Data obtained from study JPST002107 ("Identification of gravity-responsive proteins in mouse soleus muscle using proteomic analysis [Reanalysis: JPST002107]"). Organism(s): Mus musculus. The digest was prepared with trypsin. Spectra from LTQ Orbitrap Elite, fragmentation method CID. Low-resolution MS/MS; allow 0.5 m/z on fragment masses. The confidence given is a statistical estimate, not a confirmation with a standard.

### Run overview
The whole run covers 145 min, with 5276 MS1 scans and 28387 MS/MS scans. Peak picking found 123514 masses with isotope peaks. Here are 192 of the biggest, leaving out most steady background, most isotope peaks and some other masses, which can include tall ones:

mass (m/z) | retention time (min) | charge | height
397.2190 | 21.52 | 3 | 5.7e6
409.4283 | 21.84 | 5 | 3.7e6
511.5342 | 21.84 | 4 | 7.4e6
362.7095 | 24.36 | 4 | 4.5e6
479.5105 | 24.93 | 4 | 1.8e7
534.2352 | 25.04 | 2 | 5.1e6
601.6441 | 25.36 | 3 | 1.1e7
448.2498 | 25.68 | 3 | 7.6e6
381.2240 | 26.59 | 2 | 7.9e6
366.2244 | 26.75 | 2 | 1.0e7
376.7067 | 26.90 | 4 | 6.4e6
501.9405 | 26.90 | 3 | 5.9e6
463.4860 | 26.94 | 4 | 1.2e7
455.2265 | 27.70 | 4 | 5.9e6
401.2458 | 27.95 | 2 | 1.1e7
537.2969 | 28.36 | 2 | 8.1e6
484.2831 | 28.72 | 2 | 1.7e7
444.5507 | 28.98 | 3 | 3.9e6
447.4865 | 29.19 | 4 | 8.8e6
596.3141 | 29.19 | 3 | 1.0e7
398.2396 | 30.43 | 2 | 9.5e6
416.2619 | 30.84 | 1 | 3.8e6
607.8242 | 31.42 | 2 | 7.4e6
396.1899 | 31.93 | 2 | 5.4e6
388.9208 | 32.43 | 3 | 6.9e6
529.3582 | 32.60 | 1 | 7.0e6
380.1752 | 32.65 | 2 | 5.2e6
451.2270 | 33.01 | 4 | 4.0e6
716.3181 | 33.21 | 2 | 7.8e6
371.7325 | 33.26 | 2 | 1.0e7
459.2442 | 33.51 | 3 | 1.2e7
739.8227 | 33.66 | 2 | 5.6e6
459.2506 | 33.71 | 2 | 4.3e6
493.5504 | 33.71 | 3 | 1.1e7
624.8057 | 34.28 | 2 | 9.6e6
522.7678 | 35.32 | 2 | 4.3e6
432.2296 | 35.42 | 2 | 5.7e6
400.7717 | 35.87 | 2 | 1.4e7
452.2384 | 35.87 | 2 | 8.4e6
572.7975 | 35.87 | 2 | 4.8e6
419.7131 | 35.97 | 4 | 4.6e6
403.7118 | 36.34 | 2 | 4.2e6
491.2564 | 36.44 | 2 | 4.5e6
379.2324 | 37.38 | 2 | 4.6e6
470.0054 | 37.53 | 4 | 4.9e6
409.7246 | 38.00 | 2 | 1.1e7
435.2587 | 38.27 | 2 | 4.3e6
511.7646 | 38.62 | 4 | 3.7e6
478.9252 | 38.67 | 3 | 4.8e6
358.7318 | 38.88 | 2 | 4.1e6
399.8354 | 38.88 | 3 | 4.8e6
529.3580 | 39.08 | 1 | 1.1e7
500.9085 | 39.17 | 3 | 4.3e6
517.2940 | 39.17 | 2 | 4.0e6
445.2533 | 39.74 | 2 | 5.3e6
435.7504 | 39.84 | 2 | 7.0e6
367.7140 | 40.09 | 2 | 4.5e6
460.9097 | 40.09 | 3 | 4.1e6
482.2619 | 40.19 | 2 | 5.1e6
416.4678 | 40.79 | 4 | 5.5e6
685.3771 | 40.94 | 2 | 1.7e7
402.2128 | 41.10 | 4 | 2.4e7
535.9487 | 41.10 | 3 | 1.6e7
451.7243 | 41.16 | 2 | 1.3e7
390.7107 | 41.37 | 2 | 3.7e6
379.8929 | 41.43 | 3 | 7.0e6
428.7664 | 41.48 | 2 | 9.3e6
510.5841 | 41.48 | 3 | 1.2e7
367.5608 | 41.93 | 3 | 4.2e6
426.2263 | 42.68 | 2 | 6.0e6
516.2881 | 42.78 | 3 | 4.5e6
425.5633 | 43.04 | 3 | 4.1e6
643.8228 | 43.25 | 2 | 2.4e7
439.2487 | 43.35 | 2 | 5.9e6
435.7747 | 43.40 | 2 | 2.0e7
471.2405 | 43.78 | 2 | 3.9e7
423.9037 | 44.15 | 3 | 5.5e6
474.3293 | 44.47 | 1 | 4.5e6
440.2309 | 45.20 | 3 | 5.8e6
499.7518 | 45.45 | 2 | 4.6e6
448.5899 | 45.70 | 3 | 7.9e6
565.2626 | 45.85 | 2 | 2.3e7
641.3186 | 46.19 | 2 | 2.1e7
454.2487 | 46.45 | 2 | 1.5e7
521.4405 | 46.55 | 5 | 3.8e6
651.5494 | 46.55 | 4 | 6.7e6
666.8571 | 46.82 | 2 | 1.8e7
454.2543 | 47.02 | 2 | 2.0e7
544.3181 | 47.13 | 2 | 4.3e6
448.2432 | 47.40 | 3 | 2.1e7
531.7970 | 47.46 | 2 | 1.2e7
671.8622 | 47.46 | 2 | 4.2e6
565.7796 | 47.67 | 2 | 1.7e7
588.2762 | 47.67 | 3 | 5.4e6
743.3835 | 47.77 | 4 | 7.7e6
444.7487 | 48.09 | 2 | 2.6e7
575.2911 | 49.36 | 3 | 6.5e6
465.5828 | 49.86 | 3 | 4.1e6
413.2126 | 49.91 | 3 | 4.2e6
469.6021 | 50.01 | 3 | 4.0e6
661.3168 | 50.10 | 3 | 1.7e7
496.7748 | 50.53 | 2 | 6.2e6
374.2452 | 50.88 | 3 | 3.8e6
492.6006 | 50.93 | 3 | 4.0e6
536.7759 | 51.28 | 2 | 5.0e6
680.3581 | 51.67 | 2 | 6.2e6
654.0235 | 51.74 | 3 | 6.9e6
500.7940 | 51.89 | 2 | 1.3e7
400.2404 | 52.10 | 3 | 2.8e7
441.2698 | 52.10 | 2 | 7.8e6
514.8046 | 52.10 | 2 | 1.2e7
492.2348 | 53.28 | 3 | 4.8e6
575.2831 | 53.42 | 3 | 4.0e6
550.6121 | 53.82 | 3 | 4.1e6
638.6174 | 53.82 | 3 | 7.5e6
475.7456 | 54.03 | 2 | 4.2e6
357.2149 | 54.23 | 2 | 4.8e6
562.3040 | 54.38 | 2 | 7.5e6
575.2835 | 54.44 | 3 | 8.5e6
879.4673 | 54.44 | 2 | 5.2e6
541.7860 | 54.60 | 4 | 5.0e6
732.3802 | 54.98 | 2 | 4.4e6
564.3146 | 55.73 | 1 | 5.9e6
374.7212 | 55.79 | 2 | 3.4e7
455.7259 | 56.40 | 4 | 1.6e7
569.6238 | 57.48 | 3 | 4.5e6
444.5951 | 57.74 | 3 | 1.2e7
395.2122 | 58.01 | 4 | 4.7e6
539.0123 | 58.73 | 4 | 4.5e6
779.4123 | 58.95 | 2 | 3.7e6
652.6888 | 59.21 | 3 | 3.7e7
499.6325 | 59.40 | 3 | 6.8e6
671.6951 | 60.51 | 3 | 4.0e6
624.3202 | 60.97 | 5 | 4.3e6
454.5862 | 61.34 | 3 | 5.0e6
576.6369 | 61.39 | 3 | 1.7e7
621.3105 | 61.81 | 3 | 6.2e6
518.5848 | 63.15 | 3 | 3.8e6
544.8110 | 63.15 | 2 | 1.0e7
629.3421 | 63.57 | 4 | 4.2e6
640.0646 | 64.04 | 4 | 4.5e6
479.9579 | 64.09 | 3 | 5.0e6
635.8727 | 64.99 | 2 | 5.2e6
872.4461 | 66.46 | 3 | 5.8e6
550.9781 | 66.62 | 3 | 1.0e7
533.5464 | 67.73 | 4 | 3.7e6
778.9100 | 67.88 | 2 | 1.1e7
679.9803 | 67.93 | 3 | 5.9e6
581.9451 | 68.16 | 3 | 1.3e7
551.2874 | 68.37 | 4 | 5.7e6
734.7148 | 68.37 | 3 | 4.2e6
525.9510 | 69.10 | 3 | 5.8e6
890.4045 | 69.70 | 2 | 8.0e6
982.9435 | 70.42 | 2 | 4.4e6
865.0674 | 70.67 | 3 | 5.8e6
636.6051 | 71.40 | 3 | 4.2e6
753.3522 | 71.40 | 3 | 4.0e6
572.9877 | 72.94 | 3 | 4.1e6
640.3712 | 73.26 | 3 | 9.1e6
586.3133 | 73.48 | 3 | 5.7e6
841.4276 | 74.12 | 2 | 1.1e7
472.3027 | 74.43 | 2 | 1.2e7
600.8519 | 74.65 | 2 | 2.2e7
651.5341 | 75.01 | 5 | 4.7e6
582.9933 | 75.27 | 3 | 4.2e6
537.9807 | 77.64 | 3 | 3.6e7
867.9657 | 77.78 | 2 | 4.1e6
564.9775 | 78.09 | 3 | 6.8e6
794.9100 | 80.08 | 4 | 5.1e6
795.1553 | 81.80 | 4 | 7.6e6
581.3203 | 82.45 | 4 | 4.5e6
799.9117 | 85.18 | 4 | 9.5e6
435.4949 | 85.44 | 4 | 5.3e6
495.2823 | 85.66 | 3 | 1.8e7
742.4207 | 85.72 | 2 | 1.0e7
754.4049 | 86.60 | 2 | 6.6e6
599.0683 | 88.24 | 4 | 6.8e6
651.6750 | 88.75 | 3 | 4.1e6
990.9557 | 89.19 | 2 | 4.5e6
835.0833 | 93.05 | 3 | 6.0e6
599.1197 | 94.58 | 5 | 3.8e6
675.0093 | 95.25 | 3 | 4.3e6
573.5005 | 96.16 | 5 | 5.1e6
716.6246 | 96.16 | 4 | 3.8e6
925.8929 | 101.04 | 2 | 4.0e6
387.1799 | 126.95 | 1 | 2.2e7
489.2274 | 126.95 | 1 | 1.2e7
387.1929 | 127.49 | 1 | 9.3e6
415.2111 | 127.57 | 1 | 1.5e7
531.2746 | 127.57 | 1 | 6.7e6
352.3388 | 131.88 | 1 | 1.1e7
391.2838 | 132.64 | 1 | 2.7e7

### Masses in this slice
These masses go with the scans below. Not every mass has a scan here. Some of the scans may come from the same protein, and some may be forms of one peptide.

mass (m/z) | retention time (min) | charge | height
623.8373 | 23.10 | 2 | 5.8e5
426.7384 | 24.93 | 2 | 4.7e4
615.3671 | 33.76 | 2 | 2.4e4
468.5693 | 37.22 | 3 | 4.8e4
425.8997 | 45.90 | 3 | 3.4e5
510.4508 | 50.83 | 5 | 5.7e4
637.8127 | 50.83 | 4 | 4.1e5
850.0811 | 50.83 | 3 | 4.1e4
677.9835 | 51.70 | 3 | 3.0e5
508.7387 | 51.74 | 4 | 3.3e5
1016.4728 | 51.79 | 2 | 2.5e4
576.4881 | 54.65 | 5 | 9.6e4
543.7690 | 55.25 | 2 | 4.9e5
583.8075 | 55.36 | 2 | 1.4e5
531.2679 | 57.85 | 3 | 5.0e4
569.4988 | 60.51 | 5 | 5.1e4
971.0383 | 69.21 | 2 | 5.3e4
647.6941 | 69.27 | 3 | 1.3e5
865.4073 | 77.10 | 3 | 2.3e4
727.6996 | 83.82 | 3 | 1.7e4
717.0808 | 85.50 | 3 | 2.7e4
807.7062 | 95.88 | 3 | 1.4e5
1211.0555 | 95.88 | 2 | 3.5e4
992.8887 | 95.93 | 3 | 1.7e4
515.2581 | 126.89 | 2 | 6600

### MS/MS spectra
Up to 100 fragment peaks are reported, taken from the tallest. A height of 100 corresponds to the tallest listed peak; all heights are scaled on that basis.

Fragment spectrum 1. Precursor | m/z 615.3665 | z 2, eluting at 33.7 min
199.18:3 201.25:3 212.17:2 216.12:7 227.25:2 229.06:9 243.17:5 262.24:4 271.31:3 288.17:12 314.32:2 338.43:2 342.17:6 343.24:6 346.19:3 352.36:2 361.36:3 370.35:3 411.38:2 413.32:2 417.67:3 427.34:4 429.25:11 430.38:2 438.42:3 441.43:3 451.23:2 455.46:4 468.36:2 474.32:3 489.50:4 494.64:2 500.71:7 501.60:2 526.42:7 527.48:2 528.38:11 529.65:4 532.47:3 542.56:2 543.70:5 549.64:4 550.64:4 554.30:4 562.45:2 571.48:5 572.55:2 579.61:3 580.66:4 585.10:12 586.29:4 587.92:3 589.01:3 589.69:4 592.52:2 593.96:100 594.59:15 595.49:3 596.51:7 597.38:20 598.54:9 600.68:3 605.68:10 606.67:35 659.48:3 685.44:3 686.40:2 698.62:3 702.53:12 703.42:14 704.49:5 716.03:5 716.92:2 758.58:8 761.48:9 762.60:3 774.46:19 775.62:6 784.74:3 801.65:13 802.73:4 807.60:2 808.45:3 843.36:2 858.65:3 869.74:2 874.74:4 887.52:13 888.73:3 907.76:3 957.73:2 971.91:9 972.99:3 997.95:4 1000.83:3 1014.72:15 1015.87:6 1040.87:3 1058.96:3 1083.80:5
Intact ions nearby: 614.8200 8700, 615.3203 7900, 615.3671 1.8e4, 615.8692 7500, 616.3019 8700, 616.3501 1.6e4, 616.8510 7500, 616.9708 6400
Interpreted peaks: nothing assigned
Plausible peptides: no confident match

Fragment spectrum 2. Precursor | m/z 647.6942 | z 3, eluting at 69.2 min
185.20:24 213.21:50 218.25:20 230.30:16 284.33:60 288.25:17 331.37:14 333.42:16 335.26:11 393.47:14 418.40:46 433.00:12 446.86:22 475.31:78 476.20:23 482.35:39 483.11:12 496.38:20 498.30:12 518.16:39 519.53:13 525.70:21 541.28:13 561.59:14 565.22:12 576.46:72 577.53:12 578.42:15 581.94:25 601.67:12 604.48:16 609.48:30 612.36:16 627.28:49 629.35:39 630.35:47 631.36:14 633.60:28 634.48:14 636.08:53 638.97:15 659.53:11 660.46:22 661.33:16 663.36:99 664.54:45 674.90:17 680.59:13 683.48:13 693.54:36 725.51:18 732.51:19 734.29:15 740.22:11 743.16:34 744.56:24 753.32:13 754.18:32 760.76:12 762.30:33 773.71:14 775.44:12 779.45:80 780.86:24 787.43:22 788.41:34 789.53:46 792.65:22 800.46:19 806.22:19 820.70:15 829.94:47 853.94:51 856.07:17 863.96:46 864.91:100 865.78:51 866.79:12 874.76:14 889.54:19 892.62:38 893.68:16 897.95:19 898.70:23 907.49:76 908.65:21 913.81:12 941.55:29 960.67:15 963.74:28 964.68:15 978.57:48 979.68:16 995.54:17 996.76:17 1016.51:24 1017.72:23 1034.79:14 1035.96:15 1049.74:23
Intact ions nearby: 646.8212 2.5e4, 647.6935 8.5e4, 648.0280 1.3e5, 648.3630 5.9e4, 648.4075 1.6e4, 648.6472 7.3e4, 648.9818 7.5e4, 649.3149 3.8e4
Interpreted peaks: 892.62: y8+, 482.35: y9++ +A, 762.30: b6+, 978.57: b8+ +ES, 627.28: b11++ +AGF, 525.70: y10++ or b9++, 897.95: b16++ or y16-H2O++, 893.68: y8+ isotope, 979.68: b8+ isotope
Plausible peptides:
* KTYRVNESAGFLFAPIK 85%
Protein: Extracellular matrix organizing protein FRAS1 (Fras1, Q80T14)

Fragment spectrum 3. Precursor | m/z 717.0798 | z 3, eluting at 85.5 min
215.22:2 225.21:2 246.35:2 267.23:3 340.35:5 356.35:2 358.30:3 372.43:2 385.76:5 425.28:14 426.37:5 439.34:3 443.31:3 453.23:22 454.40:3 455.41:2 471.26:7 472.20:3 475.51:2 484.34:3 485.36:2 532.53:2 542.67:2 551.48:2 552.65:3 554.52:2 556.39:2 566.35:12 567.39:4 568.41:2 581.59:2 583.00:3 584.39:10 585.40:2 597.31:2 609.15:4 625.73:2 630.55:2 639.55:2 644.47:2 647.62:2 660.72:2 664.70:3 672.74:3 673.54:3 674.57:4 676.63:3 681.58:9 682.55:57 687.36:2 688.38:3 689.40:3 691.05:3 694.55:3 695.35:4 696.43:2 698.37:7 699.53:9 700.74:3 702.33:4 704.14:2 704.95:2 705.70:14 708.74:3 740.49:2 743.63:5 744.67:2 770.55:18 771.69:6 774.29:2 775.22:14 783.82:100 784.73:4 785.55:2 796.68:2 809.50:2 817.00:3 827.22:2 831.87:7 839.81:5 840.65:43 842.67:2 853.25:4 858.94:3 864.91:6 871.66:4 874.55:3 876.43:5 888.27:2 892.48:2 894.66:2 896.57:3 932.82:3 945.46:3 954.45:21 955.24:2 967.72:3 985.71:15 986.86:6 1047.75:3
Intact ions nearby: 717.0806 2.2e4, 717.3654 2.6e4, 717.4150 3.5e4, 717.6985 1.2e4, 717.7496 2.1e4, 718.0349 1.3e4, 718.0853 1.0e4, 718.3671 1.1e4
Interpreted peaks: 673.54: y6+, 770.55: y7+ +P, 871.66: y8+ +T, 985.71: y9+ +N, 783.82: y14++, 954.45: y17++ +DIL, 358.30: b3+ +EID, 471.26: b4+ +I, 584.39: b5+ +L, 775.22: y14-NH3++, 225.21: b2-H2O+, 453.23: b4-H2O+, 566.35: b5-H2O+, 215.22: a2+, 681.58: b12-H2O++ or b6+, 454.40: b4-H2O+ isotope, 472.20: b4+ isotope, 567.39: b5-H2O+ isotope, 585.40: b5+ isotope, 771.69: y7+ isotope, 986.86: y9+ isotope
Plausible peptides:
* EIDILPDRLVNTPSVQLVK 99%
Protein: [Pyruvate dehydrogenase (acetyl-transferring)] kinase isozyme 4, mitochondrial (Pdk4, O70571)

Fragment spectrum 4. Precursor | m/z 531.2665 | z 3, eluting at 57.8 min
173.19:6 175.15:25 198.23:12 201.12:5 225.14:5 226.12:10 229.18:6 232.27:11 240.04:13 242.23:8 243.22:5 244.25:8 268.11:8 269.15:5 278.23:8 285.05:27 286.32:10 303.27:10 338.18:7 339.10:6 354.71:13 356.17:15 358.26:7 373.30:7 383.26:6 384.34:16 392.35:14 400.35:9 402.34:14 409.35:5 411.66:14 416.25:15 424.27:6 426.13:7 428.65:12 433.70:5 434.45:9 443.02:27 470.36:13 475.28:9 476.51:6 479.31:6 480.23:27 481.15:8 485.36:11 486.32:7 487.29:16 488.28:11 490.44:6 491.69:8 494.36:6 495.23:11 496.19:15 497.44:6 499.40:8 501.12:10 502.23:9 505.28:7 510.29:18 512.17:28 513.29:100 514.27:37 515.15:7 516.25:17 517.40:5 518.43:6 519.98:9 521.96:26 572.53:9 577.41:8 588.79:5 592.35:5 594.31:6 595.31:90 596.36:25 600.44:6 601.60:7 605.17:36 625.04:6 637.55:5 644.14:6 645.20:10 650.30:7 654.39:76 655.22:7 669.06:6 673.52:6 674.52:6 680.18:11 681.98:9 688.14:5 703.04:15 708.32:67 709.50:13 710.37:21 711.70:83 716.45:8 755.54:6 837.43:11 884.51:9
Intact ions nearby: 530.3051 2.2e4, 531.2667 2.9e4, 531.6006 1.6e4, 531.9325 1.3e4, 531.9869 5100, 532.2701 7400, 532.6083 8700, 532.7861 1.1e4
Interpreted peaks: 278.23: y2+ +MK, 480.23: y4+ +AM, 595.31: y5+ +D, 708.32: y6+ +L, 354.71: y6++, 837.43: y7+ +E, 605.17: y10++ +KNE, 654.39: y11++ +V, 711.70: y12++ +N, 285.05: b2+ +(+57.02)-LN, 384.34: b3+ +V, 512.17: b4+ +K, 755.54: b6+ +NE, 884.51: b7+ +E, 443.02: b7++, 499.40: b8++ +L, 592.35: b10++ +DA, 356.17: a3+, 481.15: y4+ isotope, 596.36: y5+ isotope, 709.50: y6+ isotope
Plausible peptides:
* (+57.02)-LNVKNEELDAMMK 85%
Protein: Myosin regulatory light chain 11 (Myl11, P97457)

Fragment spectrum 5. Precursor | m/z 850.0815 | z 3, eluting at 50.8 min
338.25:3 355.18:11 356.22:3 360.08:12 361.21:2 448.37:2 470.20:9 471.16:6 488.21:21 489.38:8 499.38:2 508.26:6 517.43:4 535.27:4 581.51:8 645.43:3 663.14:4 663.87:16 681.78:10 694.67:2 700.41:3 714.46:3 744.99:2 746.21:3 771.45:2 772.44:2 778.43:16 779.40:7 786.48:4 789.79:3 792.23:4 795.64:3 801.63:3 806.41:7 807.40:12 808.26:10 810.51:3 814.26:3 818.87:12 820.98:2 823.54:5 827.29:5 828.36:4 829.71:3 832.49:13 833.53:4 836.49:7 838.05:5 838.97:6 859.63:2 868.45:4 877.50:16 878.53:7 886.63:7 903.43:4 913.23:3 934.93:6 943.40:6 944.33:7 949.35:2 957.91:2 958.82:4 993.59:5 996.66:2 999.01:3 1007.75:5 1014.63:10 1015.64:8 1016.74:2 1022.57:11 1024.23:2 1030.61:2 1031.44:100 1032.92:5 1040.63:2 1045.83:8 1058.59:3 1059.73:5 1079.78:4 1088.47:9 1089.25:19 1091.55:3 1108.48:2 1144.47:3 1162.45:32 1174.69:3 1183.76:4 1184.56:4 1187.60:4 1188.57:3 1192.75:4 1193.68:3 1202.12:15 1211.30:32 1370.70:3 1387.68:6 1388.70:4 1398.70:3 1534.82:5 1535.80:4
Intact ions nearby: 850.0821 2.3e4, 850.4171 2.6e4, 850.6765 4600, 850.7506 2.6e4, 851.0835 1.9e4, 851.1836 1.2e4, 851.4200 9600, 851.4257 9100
Interpreted peaks: 448.37: y4+, 535.27: y5+ +S, 778.43: y7+ +DK, 877.50: y8+ +V, 1014.63: y9+ +H, 581.51: y10++ +F, 1031.44: y18++, 1088.47: y19++ +D, 1162.45: y20++ +F, 807.40: y21+++ +P, 488.21: b4+, 714.46: b6+ +PE, 1058.59: b9+ +NTE, 1187.60: b10+ +E, 1387.68: b12+ +AE, 1534.82: b13+ +F, 836.49: b14++ +H, 943.40: b16++ +VD, 645.43: y6-H2O+, 355.18: b3-H2O+, 470.20: b4-H2O+, 681.78: y12++ or y18-H2O+++, 489.38: b4+ isotope, 779.40: y7+ isotope, 878.53: y8+ isotope, 1015.64: y9+ isotope, 1188.57: b10+ isotope, 1388.70: b12+ isotope, 1535.80: b13+ isotope
Plausible peptides:
* KPFDPENTEEAEFHVDKSTTVK 99%
Protein: Alpha-1-antitrypsin 1-2 (Serpina1b, P22599)

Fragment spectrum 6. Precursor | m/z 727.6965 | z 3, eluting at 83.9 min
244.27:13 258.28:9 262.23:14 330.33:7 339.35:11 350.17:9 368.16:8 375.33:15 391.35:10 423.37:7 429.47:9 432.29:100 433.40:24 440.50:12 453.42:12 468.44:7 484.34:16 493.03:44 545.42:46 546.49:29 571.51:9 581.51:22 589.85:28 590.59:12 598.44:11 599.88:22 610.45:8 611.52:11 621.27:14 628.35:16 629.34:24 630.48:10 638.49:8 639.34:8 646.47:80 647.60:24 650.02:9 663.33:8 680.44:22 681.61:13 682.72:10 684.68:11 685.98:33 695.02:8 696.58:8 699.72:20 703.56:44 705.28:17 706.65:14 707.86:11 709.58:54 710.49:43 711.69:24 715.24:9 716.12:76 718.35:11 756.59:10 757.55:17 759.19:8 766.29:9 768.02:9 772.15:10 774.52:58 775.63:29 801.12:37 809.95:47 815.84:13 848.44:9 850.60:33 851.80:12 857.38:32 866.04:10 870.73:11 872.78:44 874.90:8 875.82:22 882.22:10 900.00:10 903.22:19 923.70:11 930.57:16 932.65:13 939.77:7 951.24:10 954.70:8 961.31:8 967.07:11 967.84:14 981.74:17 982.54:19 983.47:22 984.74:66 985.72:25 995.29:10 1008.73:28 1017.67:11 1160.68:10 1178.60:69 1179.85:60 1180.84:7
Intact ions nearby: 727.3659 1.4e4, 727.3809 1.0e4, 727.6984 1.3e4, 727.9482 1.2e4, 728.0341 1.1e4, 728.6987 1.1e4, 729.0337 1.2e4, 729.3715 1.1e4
Interpreted peaks: 262.23: y2+ +SR, 375.33: y3+ +L, 432.29: y4+ +G, 545.42: y5+ +L, 646.47: y6+ +T, 774.52: y7+ +Q, 984.74: y9+ +PL, 493.03: y9++, 872.78: y15++, 982.54: y17++ +GY, 768.02: b13++, 874.90: b15++ +TL, 1178.60: b10-H2O+, 638.49: b11-H2O++, 433.40: y4+ isotope, 775.63: y7+ isotope, 985.72: y9+ isotope
Plausible peptides:
* ESGYNM(+15.99)IHFTPLQTLGLSR selected as M+1 80%
Protein: Glycogen debranching enzyme (Agl, F8VPN4), if the peptide is right

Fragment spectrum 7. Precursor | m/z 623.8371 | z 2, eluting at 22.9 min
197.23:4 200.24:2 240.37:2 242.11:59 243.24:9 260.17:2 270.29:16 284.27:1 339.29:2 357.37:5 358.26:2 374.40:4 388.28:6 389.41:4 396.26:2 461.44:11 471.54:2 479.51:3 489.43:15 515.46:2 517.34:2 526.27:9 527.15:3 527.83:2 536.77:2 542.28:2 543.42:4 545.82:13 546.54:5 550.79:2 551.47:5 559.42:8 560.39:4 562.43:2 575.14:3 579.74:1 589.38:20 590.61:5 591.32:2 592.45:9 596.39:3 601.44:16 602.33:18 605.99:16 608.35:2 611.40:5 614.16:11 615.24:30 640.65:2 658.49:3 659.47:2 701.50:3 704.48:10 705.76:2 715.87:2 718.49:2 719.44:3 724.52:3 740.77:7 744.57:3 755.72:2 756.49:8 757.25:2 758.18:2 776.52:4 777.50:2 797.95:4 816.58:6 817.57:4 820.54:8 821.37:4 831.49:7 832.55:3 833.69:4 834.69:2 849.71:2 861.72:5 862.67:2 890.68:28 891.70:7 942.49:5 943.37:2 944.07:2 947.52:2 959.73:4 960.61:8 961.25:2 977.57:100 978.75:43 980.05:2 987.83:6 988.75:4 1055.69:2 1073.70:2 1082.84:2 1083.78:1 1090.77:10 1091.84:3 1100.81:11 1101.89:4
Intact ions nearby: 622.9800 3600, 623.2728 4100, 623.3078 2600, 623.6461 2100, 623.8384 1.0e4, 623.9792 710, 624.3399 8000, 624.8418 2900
Interpreted peaks: 374.40: y3+ +NIK, 461.44: y4+ +S, 589.38: y5+ +K, 704.48: y6+ +D, 833.69: y7+ +E, 890.68: y8+ +G, 977.57: y9+ +S, 489.43: y9++, 1090.77: y10+ +L, 545.82: y10++, 270.29: b2+ +(+57.02)-VL, 543.42: b5+ +SGE, 658.49: b6+ +D, 1100.81: b10+, 816.58: y7-NH3+, 960.61: y9-NH3+, 339.29: b3-H2O+, 242.11: a2+, 615.24: precursor-H2O++, 817.57: y7-NH3+ isotope, 834.69: y7+ isotope, 891.70: y8+ isotope, 978.75: y9+ isotope, 1091.84: y10+ isotope, 1101.89: b10+ isotope
Plausible peptides:
* (+57.02)-VLSGEDKSNIK 80%
Protein: Hemoglobin subunit alpha (Hba, P01942) (or a close relative), if the peptide is right

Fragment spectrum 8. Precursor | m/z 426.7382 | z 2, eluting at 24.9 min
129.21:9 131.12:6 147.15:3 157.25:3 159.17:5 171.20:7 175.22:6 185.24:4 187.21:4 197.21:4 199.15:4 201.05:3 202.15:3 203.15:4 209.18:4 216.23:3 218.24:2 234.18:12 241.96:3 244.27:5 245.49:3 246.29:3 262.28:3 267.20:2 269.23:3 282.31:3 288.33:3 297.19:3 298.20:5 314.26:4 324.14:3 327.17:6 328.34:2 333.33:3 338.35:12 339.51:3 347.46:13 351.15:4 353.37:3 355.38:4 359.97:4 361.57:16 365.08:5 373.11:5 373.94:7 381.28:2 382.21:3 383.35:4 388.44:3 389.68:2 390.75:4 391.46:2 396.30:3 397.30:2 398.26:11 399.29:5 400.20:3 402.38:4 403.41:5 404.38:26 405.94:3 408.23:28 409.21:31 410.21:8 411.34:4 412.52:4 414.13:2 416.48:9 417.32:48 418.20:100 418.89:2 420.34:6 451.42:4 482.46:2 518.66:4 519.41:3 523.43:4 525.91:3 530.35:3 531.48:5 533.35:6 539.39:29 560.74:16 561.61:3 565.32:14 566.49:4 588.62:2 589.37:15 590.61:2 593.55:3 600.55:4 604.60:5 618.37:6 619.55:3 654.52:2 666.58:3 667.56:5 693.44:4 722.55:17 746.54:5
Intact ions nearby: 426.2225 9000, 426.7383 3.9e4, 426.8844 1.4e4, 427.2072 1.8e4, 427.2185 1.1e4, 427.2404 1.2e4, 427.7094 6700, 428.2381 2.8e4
Interpreted peaks: nothing assigned
Plausible peptides: no reliable match

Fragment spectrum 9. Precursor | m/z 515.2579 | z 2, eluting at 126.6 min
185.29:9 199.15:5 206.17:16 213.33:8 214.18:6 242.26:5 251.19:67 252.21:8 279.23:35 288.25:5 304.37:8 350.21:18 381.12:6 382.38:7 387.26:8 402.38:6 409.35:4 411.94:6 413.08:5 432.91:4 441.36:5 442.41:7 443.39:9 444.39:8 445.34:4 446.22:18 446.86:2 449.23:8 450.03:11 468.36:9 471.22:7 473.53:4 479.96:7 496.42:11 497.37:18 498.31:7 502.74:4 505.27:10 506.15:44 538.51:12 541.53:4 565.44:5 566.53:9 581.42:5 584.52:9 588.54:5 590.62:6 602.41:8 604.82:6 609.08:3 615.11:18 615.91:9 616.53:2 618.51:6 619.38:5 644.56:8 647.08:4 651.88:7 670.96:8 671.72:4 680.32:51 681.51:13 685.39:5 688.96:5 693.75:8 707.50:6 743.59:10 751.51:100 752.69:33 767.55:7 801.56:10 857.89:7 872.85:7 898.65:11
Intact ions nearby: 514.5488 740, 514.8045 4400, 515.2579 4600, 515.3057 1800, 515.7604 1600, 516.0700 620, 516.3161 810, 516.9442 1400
Interpreted peaks: 446.22: y4+, 680.32: y6+ +SF, 751.51: y7+ +A, 898.65: y8+ +F, 450.03: y8++, 279.23: b2+ +MF, 350.21: b3+ +A, 584.52: b5+ +SF, 251.19: a2+, 506.15: precursor-H2O++, 752.69: y7+ isotope
Plausible peptides:
* MFASFPTTK 95%
Protein: Hemoglobin subunit alpha (Hba, P01942) (or a close relative)

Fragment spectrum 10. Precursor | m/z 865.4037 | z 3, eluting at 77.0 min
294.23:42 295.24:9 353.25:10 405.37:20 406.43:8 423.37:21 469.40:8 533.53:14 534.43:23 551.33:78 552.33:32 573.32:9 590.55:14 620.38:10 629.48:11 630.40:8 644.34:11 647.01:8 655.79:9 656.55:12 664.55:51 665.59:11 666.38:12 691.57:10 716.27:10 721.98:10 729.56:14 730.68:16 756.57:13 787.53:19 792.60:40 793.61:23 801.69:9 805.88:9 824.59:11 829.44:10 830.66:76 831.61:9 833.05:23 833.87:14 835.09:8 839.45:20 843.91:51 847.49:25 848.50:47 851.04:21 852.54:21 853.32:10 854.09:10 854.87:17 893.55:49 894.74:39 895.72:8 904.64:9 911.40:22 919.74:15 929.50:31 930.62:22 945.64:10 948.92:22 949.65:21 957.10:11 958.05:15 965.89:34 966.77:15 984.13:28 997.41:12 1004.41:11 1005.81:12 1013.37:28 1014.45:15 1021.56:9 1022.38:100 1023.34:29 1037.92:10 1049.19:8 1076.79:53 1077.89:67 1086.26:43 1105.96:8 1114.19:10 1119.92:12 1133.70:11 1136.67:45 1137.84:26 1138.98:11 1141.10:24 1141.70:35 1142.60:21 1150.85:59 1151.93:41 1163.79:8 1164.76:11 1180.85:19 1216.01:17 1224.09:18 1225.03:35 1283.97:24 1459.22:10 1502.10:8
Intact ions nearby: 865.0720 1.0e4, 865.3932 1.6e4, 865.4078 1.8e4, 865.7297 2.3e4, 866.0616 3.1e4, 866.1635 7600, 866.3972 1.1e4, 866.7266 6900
Interpreted peaks: 294.23: y2+ +FK, 423.37: y3+ +E, 551.33: y4+ +Q, 664.55: y5+ +I, 792.60: y6+ +Q, 893.55: y7+ +T, 1021.56: y8+ +Q, 1136.67: y9+ +D, 833.05: y13++, 629.48: b7+, 1164.76: b12+, 656.55: b13++ +M(+15.99), 787.53: b15++ +FD, 965.89: b18++ +QTQ, 1022.38: b19++ +I, 1150.85: b21++ +QE, 1225.03: b22++ +F, 716.27: y11++ or b8+, 552.33: y4+ isotope, 665.59: y5+ isotope, 793.61: y6+ isotope, 1137.84: y9+ isotope
Plausible peptides:
* RAGAEGSSN(+0.98)VFSM(+15.99)FDQTQIQEFK 45%
* RAGAEGSSNVFSM(+15.99)FDQTQIQEFK selected as M+1 25%
Deamidation and a 13C precursor both add about 1 Da.
Protein: Myosin regulatory light chain 11 (Myl11, P97457), if the peptide is right

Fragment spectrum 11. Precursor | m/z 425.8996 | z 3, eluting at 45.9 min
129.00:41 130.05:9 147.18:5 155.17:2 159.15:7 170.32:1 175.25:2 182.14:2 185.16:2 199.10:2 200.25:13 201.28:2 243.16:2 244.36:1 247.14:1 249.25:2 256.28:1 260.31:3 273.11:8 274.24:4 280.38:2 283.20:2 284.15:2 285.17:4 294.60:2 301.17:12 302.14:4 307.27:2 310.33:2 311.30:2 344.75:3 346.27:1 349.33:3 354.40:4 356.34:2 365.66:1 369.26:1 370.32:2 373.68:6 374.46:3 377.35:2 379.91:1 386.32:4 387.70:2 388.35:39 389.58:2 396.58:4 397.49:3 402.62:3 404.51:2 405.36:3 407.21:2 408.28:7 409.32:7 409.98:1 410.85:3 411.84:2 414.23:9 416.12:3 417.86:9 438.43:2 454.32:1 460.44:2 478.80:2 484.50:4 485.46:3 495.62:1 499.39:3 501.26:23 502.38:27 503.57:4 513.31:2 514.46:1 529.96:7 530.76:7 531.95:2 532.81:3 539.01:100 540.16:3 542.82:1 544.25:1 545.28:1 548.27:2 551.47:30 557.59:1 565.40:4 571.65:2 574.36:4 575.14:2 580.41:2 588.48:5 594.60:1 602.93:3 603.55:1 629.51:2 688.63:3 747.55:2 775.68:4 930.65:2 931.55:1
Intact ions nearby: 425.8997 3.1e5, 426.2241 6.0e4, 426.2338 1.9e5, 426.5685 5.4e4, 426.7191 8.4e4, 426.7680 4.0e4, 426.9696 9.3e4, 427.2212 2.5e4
Interpreted peaks: 147.18: y1+ +K, 260.31: y2+ +L, 388.35: y3+ +K, 502.38: y4+ +N, 688.63: y5+ +W, 344.75: y5++, 539.01: y8++ +WDS, 602.93: y9++ +K, 200.25: b2+ +AK, 386.32: b3+ +W, 501.26: b4+ +D, 588.48: b5+ +S, 565.40: b9++, 159.15: immonium W, 503.57: y4+ isotope
Plausible peptides:
* AKWDSWNKLK 99%
Protein: Acyl-CoA-binding protein (Dbi, P31786)

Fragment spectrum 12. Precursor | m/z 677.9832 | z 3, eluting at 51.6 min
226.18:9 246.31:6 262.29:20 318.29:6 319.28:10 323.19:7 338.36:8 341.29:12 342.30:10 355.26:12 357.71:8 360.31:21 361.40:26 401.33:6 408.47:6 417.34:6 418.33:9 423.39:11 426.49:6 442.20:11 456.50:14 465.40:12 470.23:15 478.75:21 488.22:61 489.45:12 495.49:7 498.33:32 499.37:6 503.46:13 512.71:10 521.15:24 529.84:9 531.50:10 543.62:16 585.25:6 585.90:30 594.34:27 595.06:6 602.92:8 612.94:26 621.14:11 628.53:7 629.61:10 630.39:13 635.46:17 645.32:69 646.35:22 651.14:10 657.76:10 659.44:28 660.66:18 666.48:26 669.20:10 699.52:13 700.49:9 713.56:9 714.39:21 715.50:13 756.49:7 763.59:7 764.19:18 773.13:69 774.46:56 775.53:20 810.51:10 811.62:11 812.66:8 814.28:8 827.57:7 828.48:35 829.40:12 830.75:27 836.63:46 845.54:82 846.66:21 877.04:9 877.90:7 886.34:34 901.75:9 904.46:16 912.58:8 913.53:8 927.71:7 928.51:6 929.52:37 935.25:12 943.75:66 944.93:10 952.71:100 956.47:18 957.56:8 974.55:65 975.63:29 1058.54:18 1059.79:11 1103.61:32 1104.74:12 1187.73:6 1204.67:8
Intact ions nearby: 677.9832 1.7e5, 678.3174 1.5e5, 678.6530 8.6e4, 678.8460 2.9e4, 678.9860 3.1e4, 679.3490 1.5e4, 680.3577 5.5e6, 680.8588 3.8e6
Compared with scan 5, the neutral mass is about 516.29 Da lighter. The peaks in common include scan 5's b6+, b9+, b10+, b14++ and b16++. Shifted by that mass, divided by the ion's charge: scan 5's y7+ to 262.29 (y2+ here), y8+ to 361.40 (y3+ here), y9+ to 498.33 (y4+ here), y10++ to 323.19 (y5++ here), y18++ to 773.13 (y13++ here).
Interpreted peaks: 262.29: y2+ +DK, 361.40: y3+ +V, 498.33: y4+ +H, 645.32: y5+ +F, 323.19: y5++, 774.46: y6+ +E, 845.54: y7+ +A, 423.39: y7++, 974.55: y8+ +E, 1103.61: y9+ +E, 1204.67: y10+ +T, 602.92: y10++, 773.13: y13++ +PEN, 830.75: y14++ +D, 952.71: y16++ +PF, 226.18: b2+ +KP, 714.39: b6+, 357.71: b6++, 828.48: b7+ +N, 929.52: b8+ +T, 465.40: b8++, 1058.54: b9+ +E, 529.84: b9++, 1187.73: b10+ +E, 836.63: b14++, 886.34: b15++ +V, 943.75: b16++ +D, 756.49: y6-H2O+, 355.26: b3-H2O+, 488.22: y8++ or b4+, 499.37: y4+ isotope, 646.35: y5+ isotope, 775.53: y6+ isotope, 829.40: b7+ isotope, 846.66: y7+ isotope, 975.63: y8+ isotope, 1104.74: y9+ isotope
Plausible peptides:
* KPFDPENTEEAEFHVDK 99%
Protein: Alpha-1-antitrypsin 1-2 (Serpina1b, P22599)

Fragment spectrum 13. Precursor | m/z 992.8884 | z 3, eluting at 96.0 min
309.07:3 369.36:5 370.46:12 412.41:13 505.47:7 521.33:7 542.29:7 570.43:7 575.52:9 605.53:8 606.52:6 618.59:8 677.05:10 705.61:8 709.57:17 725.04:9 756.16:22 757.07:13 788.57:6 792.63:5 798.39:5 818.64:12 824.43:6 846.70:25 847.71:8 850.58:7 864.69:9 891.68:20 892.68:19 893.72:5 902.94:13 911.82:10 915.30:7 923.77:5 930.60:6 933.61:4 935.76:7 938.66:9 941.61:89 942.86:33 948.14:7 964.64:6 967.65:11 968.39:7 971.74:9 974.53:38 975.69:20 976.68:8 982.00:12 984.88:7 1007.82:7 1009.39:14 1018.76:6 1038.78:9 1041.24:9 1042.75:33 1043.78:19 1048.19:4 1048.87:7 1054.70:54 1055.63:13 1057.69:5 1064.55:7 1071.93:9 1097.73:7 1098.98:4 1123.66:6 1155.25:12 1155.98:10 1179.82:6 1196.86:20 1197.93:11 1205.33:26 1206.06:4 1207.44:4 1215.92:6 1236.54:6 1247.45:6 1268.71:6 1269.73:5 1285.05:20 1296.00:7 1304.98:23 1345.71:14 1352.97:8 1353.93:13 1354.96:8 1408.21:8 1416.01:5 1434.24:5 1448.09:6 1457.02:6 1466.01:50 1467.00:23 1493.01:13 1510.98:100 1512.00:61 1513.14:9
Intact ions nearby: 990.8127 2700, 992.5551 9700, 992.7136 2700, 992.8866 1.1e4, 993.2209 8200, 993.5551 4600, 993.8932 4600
Interpreted peaks: nothing assigned
Plausible peptides: not identified

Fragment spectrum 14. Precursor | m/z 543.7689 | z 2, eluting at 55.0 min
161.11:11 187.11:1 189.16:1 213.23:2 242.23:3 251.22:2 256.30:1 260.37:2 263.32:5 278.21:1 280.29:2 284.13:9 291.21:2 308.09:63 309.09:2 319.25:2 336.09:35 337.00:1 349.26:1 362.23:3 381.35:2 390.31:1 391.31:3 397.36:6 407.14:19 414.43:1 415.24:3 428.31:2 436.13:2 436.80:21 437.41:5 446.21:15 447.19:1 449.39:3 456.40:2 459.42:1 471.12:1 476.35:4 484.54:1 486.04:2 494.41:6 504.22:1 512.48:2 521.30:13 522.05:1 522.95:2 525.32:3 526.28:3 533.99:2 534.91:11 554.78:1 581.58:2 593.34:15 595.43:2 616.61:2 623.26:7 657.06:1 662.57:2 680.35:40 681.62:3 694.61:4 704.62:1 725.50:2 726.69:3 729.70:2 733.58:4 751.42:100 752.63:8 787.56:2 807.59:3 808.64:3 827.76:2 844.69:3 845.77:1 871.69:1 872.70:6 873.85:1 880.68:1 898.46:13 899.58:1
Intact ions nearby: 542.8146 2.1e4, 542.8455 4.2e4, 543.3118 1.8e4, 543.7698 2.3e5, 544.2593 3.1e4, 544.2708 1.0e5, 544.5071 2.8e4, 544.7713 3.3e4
Compared with scan 9, this peptide measures about 57.02 Da heavier. The peaks in common include scan 9's y4+, y6+, y7+ and y8+. Shifted by that mass: scan 9's b2+ to 336.09, b3+ to 407.14.
Interpreted peaks: 446.21: y4+, 593.34: y5+ +F, 680.35: y6+ +S, 751.42: y7+ +A, 898.46: y8+ +F, 336.09: b2+ +(+57.02)-MF, 407.14: b3+ +A, 623.26: b5-H2O+, 161.11: a1+, 308.09: a2+, 534.91: precursor-H2O++, 447.19: y4+ isotope, 899.58: y8+ isotope
Plausible peptides:
* (+57.02)-MFASFPTTK 75%
* M(+57.02)FASFPTTK 15%
Too few site-determining ions to place the modification firmly.
Protein: Hemoglobin subunit alpha (Hba, P01942) (or a close relative)

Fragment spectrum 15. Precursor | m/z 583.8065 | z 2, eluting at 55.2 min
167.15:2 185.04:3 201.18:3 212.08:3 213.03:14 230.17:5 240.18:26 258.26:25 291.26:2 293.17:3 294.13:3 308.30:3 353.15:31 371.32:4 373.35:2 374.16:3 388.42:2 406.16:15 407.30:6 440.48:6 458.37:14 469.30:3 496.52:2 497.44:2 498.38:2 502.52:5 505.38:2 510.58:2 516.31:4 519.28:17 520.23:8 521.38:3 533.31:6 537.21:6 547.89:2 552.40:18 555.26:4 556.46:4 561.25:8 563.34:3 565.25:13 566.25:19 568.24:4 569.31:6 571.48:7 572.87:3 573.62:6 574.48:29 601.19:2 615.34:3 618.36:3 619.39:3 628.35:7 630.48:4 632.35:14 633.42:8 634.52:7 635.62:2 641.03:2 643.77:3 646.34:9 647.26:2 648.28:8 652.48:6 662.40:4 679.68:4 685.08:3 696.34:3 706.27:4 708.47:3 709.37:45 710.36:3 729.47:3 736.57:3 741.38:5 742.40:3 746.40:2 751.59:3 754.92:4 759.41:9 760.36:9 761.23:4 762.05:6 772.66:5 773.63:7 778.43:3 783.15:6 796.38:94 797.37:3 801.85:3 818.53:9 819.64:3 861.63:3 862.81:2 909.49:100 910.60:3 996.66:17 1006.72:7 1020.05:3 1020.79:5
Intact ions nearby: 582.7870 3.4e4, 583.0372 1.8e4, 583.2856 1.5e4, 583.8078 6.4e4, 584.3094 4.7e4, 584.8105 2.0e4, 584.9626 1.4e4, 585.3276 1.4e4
Interpreted peaks: 374.16: y3+ +NLK, 537.21: y4+ +Y, 652.48: y5+ +D, 709.37: y6+ +G, 796.38: y7+ +S, 909.49: y8+ +I, 996.66: y9+ +S, 258.26: b2+ +(+57.02)-LS, 371.32: b3+ +I, 458.37: b4+ +S, 630.48: b6+ +GD, 519.28: y4-H2O+, 778.43: y7-H2O+, 240.18: b2-H2O+, 353.15: b3-H2O+, 230.17: a2+, 710.36: y6+ isotope, 797.37: y7+ isotope, 910.60: y8+ isotope
Plausible peptides:
* (+57.02)-LSISGDYNLK 85%
Protein: Alpha-1-antitrypsin 1-2 (Serpina1b, P22599)

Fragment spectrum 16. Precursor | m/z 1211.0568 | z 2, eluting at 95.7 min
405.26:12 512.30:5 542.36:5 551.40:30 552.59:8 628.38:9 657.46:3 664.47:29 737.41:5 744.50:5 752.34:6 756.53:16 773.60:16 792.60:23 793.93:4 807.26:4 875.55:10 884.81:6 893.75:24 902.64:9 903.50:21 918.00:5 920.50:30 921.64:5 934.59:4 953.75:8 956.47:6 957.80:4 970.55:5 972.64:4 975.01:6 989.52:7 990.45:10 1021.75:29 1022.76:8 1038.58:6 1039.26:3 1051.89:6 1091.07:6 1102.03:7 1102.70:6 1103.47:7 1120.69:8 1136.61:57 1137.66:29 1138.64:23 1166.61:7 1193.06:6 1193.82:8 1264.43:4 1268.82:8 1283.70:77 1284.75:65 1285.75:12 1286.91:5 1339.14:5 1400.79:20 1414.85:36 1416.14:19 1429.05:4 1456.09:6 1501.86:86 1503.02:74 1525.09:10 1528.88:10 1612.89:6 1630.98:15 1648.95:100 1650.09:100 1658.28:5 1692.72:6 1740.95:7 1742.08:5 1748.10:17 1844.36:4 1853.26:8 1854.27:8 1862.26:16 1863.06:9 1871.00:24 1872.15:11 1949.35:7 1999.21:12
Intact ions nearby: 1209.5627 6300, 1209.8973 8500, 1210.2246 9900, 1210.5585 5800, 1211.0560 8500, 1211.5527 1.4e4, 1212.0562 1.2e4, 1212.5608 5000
Interpreted peaks: 551.40: y4+, 664.47: y5+ +I, 792.60: y6+ +Q, 893.75: y7+ +T, 1021.75: y8+ +Q, 1136.61: y9+ +D, 1283.70: y10+ +F, 1414.85: y11+ +M, 1501.86: y12+ +S, 1648.95: y13+ +F, 1748.10: y14+ +V, 1862.26: y15+ +N, 773.60: b9+, 920.50: b10+ +F, 1400.79: b14+, 1528.88: b15+ +Q, 1871.00: b18+ +TQI, 1999.21: b19+ +Q, 405.26: y3-H2O+, 875.55: y7-H2O+, 1630.98: y13-H2O+, 542.36: b7-H2O+, 657.46: b8-NH3+, 756.53: b9-NH3+, 902.64: b10-H2O+, 903.50: b10-NH3+, 989.52: b11-H2O+, 990.45: b11-NH3+, 1120.69: b12-H2O+, 1268.82: b13-NH3+, 1612.89: b16-NH3+, 1740.95: b17-NH3+, 552.59: y4+ isotope, 921.64: b10+ isotope, 1022.76: y8+ isotope, 1137.66: y9+ isotope, 1284.75: y10+ isotope, 1503.02: y12+ isotope, 1650.09: y13+ isotope, 1742.08: b17-NH3+ isotope, 1863.06: y15+ isotope, 1872.15: b18+ isotope
Plausible peptides:
* AGAEGSSNVFSMFDQTQIQEFK 99%
Protein: Myosin regulatory light chain 11 (Myl11, P97457)

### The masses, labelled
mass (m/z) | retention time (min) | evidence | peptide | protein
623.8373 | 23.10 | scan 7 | (+57.02)-VLSGEDKSNIK (uncertain) | Hba (or a close relative), if the peptide is right
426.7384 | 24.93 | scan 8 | unknown | -
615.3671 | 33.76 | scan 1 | unknown | -
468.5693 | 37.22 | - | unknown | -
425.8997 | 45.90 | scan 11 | AKWDSWNKLK | Dbi
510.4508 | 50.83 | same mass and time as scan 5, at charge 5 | KPFDPENTEEAEFHVDKSTTVK | Serpina1b
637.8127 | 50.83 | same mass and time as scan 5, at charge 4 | KPFDPENTEEAEFHVDKSTTVK | Serpina1b
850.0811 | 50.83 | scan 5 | KPFDPENTEEAEFHVDKSTTVK | Serpina1b
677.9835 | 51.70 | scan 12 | KPFDPENTEEAEFHVDK | Serpina1b
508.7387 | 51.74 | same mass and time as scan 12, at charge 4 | KPFDPENTEEAEFHVDK | Serpina1b
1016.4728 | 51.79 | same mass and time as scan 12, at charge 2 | KPFDPENTEEAEFHVDK | Serpina1b
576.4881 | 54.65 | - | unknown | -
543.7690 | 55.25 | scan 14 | (+57.02)-MFASFPTTK (site uncertain) | Hba (or a close relative)
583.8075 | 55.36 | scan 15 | (+57.02)-LSISGDYNLK | Serpina1b
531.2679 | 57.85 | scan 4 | (+57.02)-LNVKNEELDAMMK | Myl11
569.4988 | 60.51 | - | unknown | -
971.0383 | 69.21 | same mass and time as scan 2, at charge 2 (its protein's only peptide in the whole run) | KTYRVNESAGFLFAPIK | Fras1 (rests on one peptide)
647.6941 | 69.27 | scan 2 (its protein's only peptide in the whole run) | KTYRVNESAGFLFAPIK | Fras1 (rests on one peptide)
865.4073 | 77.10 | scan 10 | RAGAEGSSN(+0.98)VFSM(+15.99)FDQTQIQEFK (only a guess) | Myl11, if the peptide is right
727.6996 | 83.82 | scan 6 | ESGYNM(+15.99)IHFTPLQTLGLSR selected as M+1 (uncertain) | Agl, if the peptide is right
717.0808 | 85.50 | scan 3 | EIDILPDRLVNTPSVQLVK | Pdk4
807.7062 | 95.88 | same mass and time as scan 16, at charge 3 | AGAEGSSNVFSMFDQTQIQEFK | Myl11
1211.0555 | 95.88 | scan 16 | AGAEGSSNVFSMFDQTQIQEFK | Myl11
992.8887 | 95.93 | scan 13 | unknown | -
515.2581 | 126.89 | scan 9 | MFASFPTTK | Hba (or a close relative)

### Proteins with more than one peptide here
- Scans 4 and 16: 2 peptides of Myosin regulatory light chain 11 (Myl11, P97457). These scans cover residues 10-31 and 60-72 of its 169 residues. Scan 10 may belong here too.
- Scans 5, 12 and 15: 3 peptides of Alpha-1-antitrypsin 1-2 (Serpina1b, P22599). These scans cover residues 214-235 and 309-318 of its 413 residues.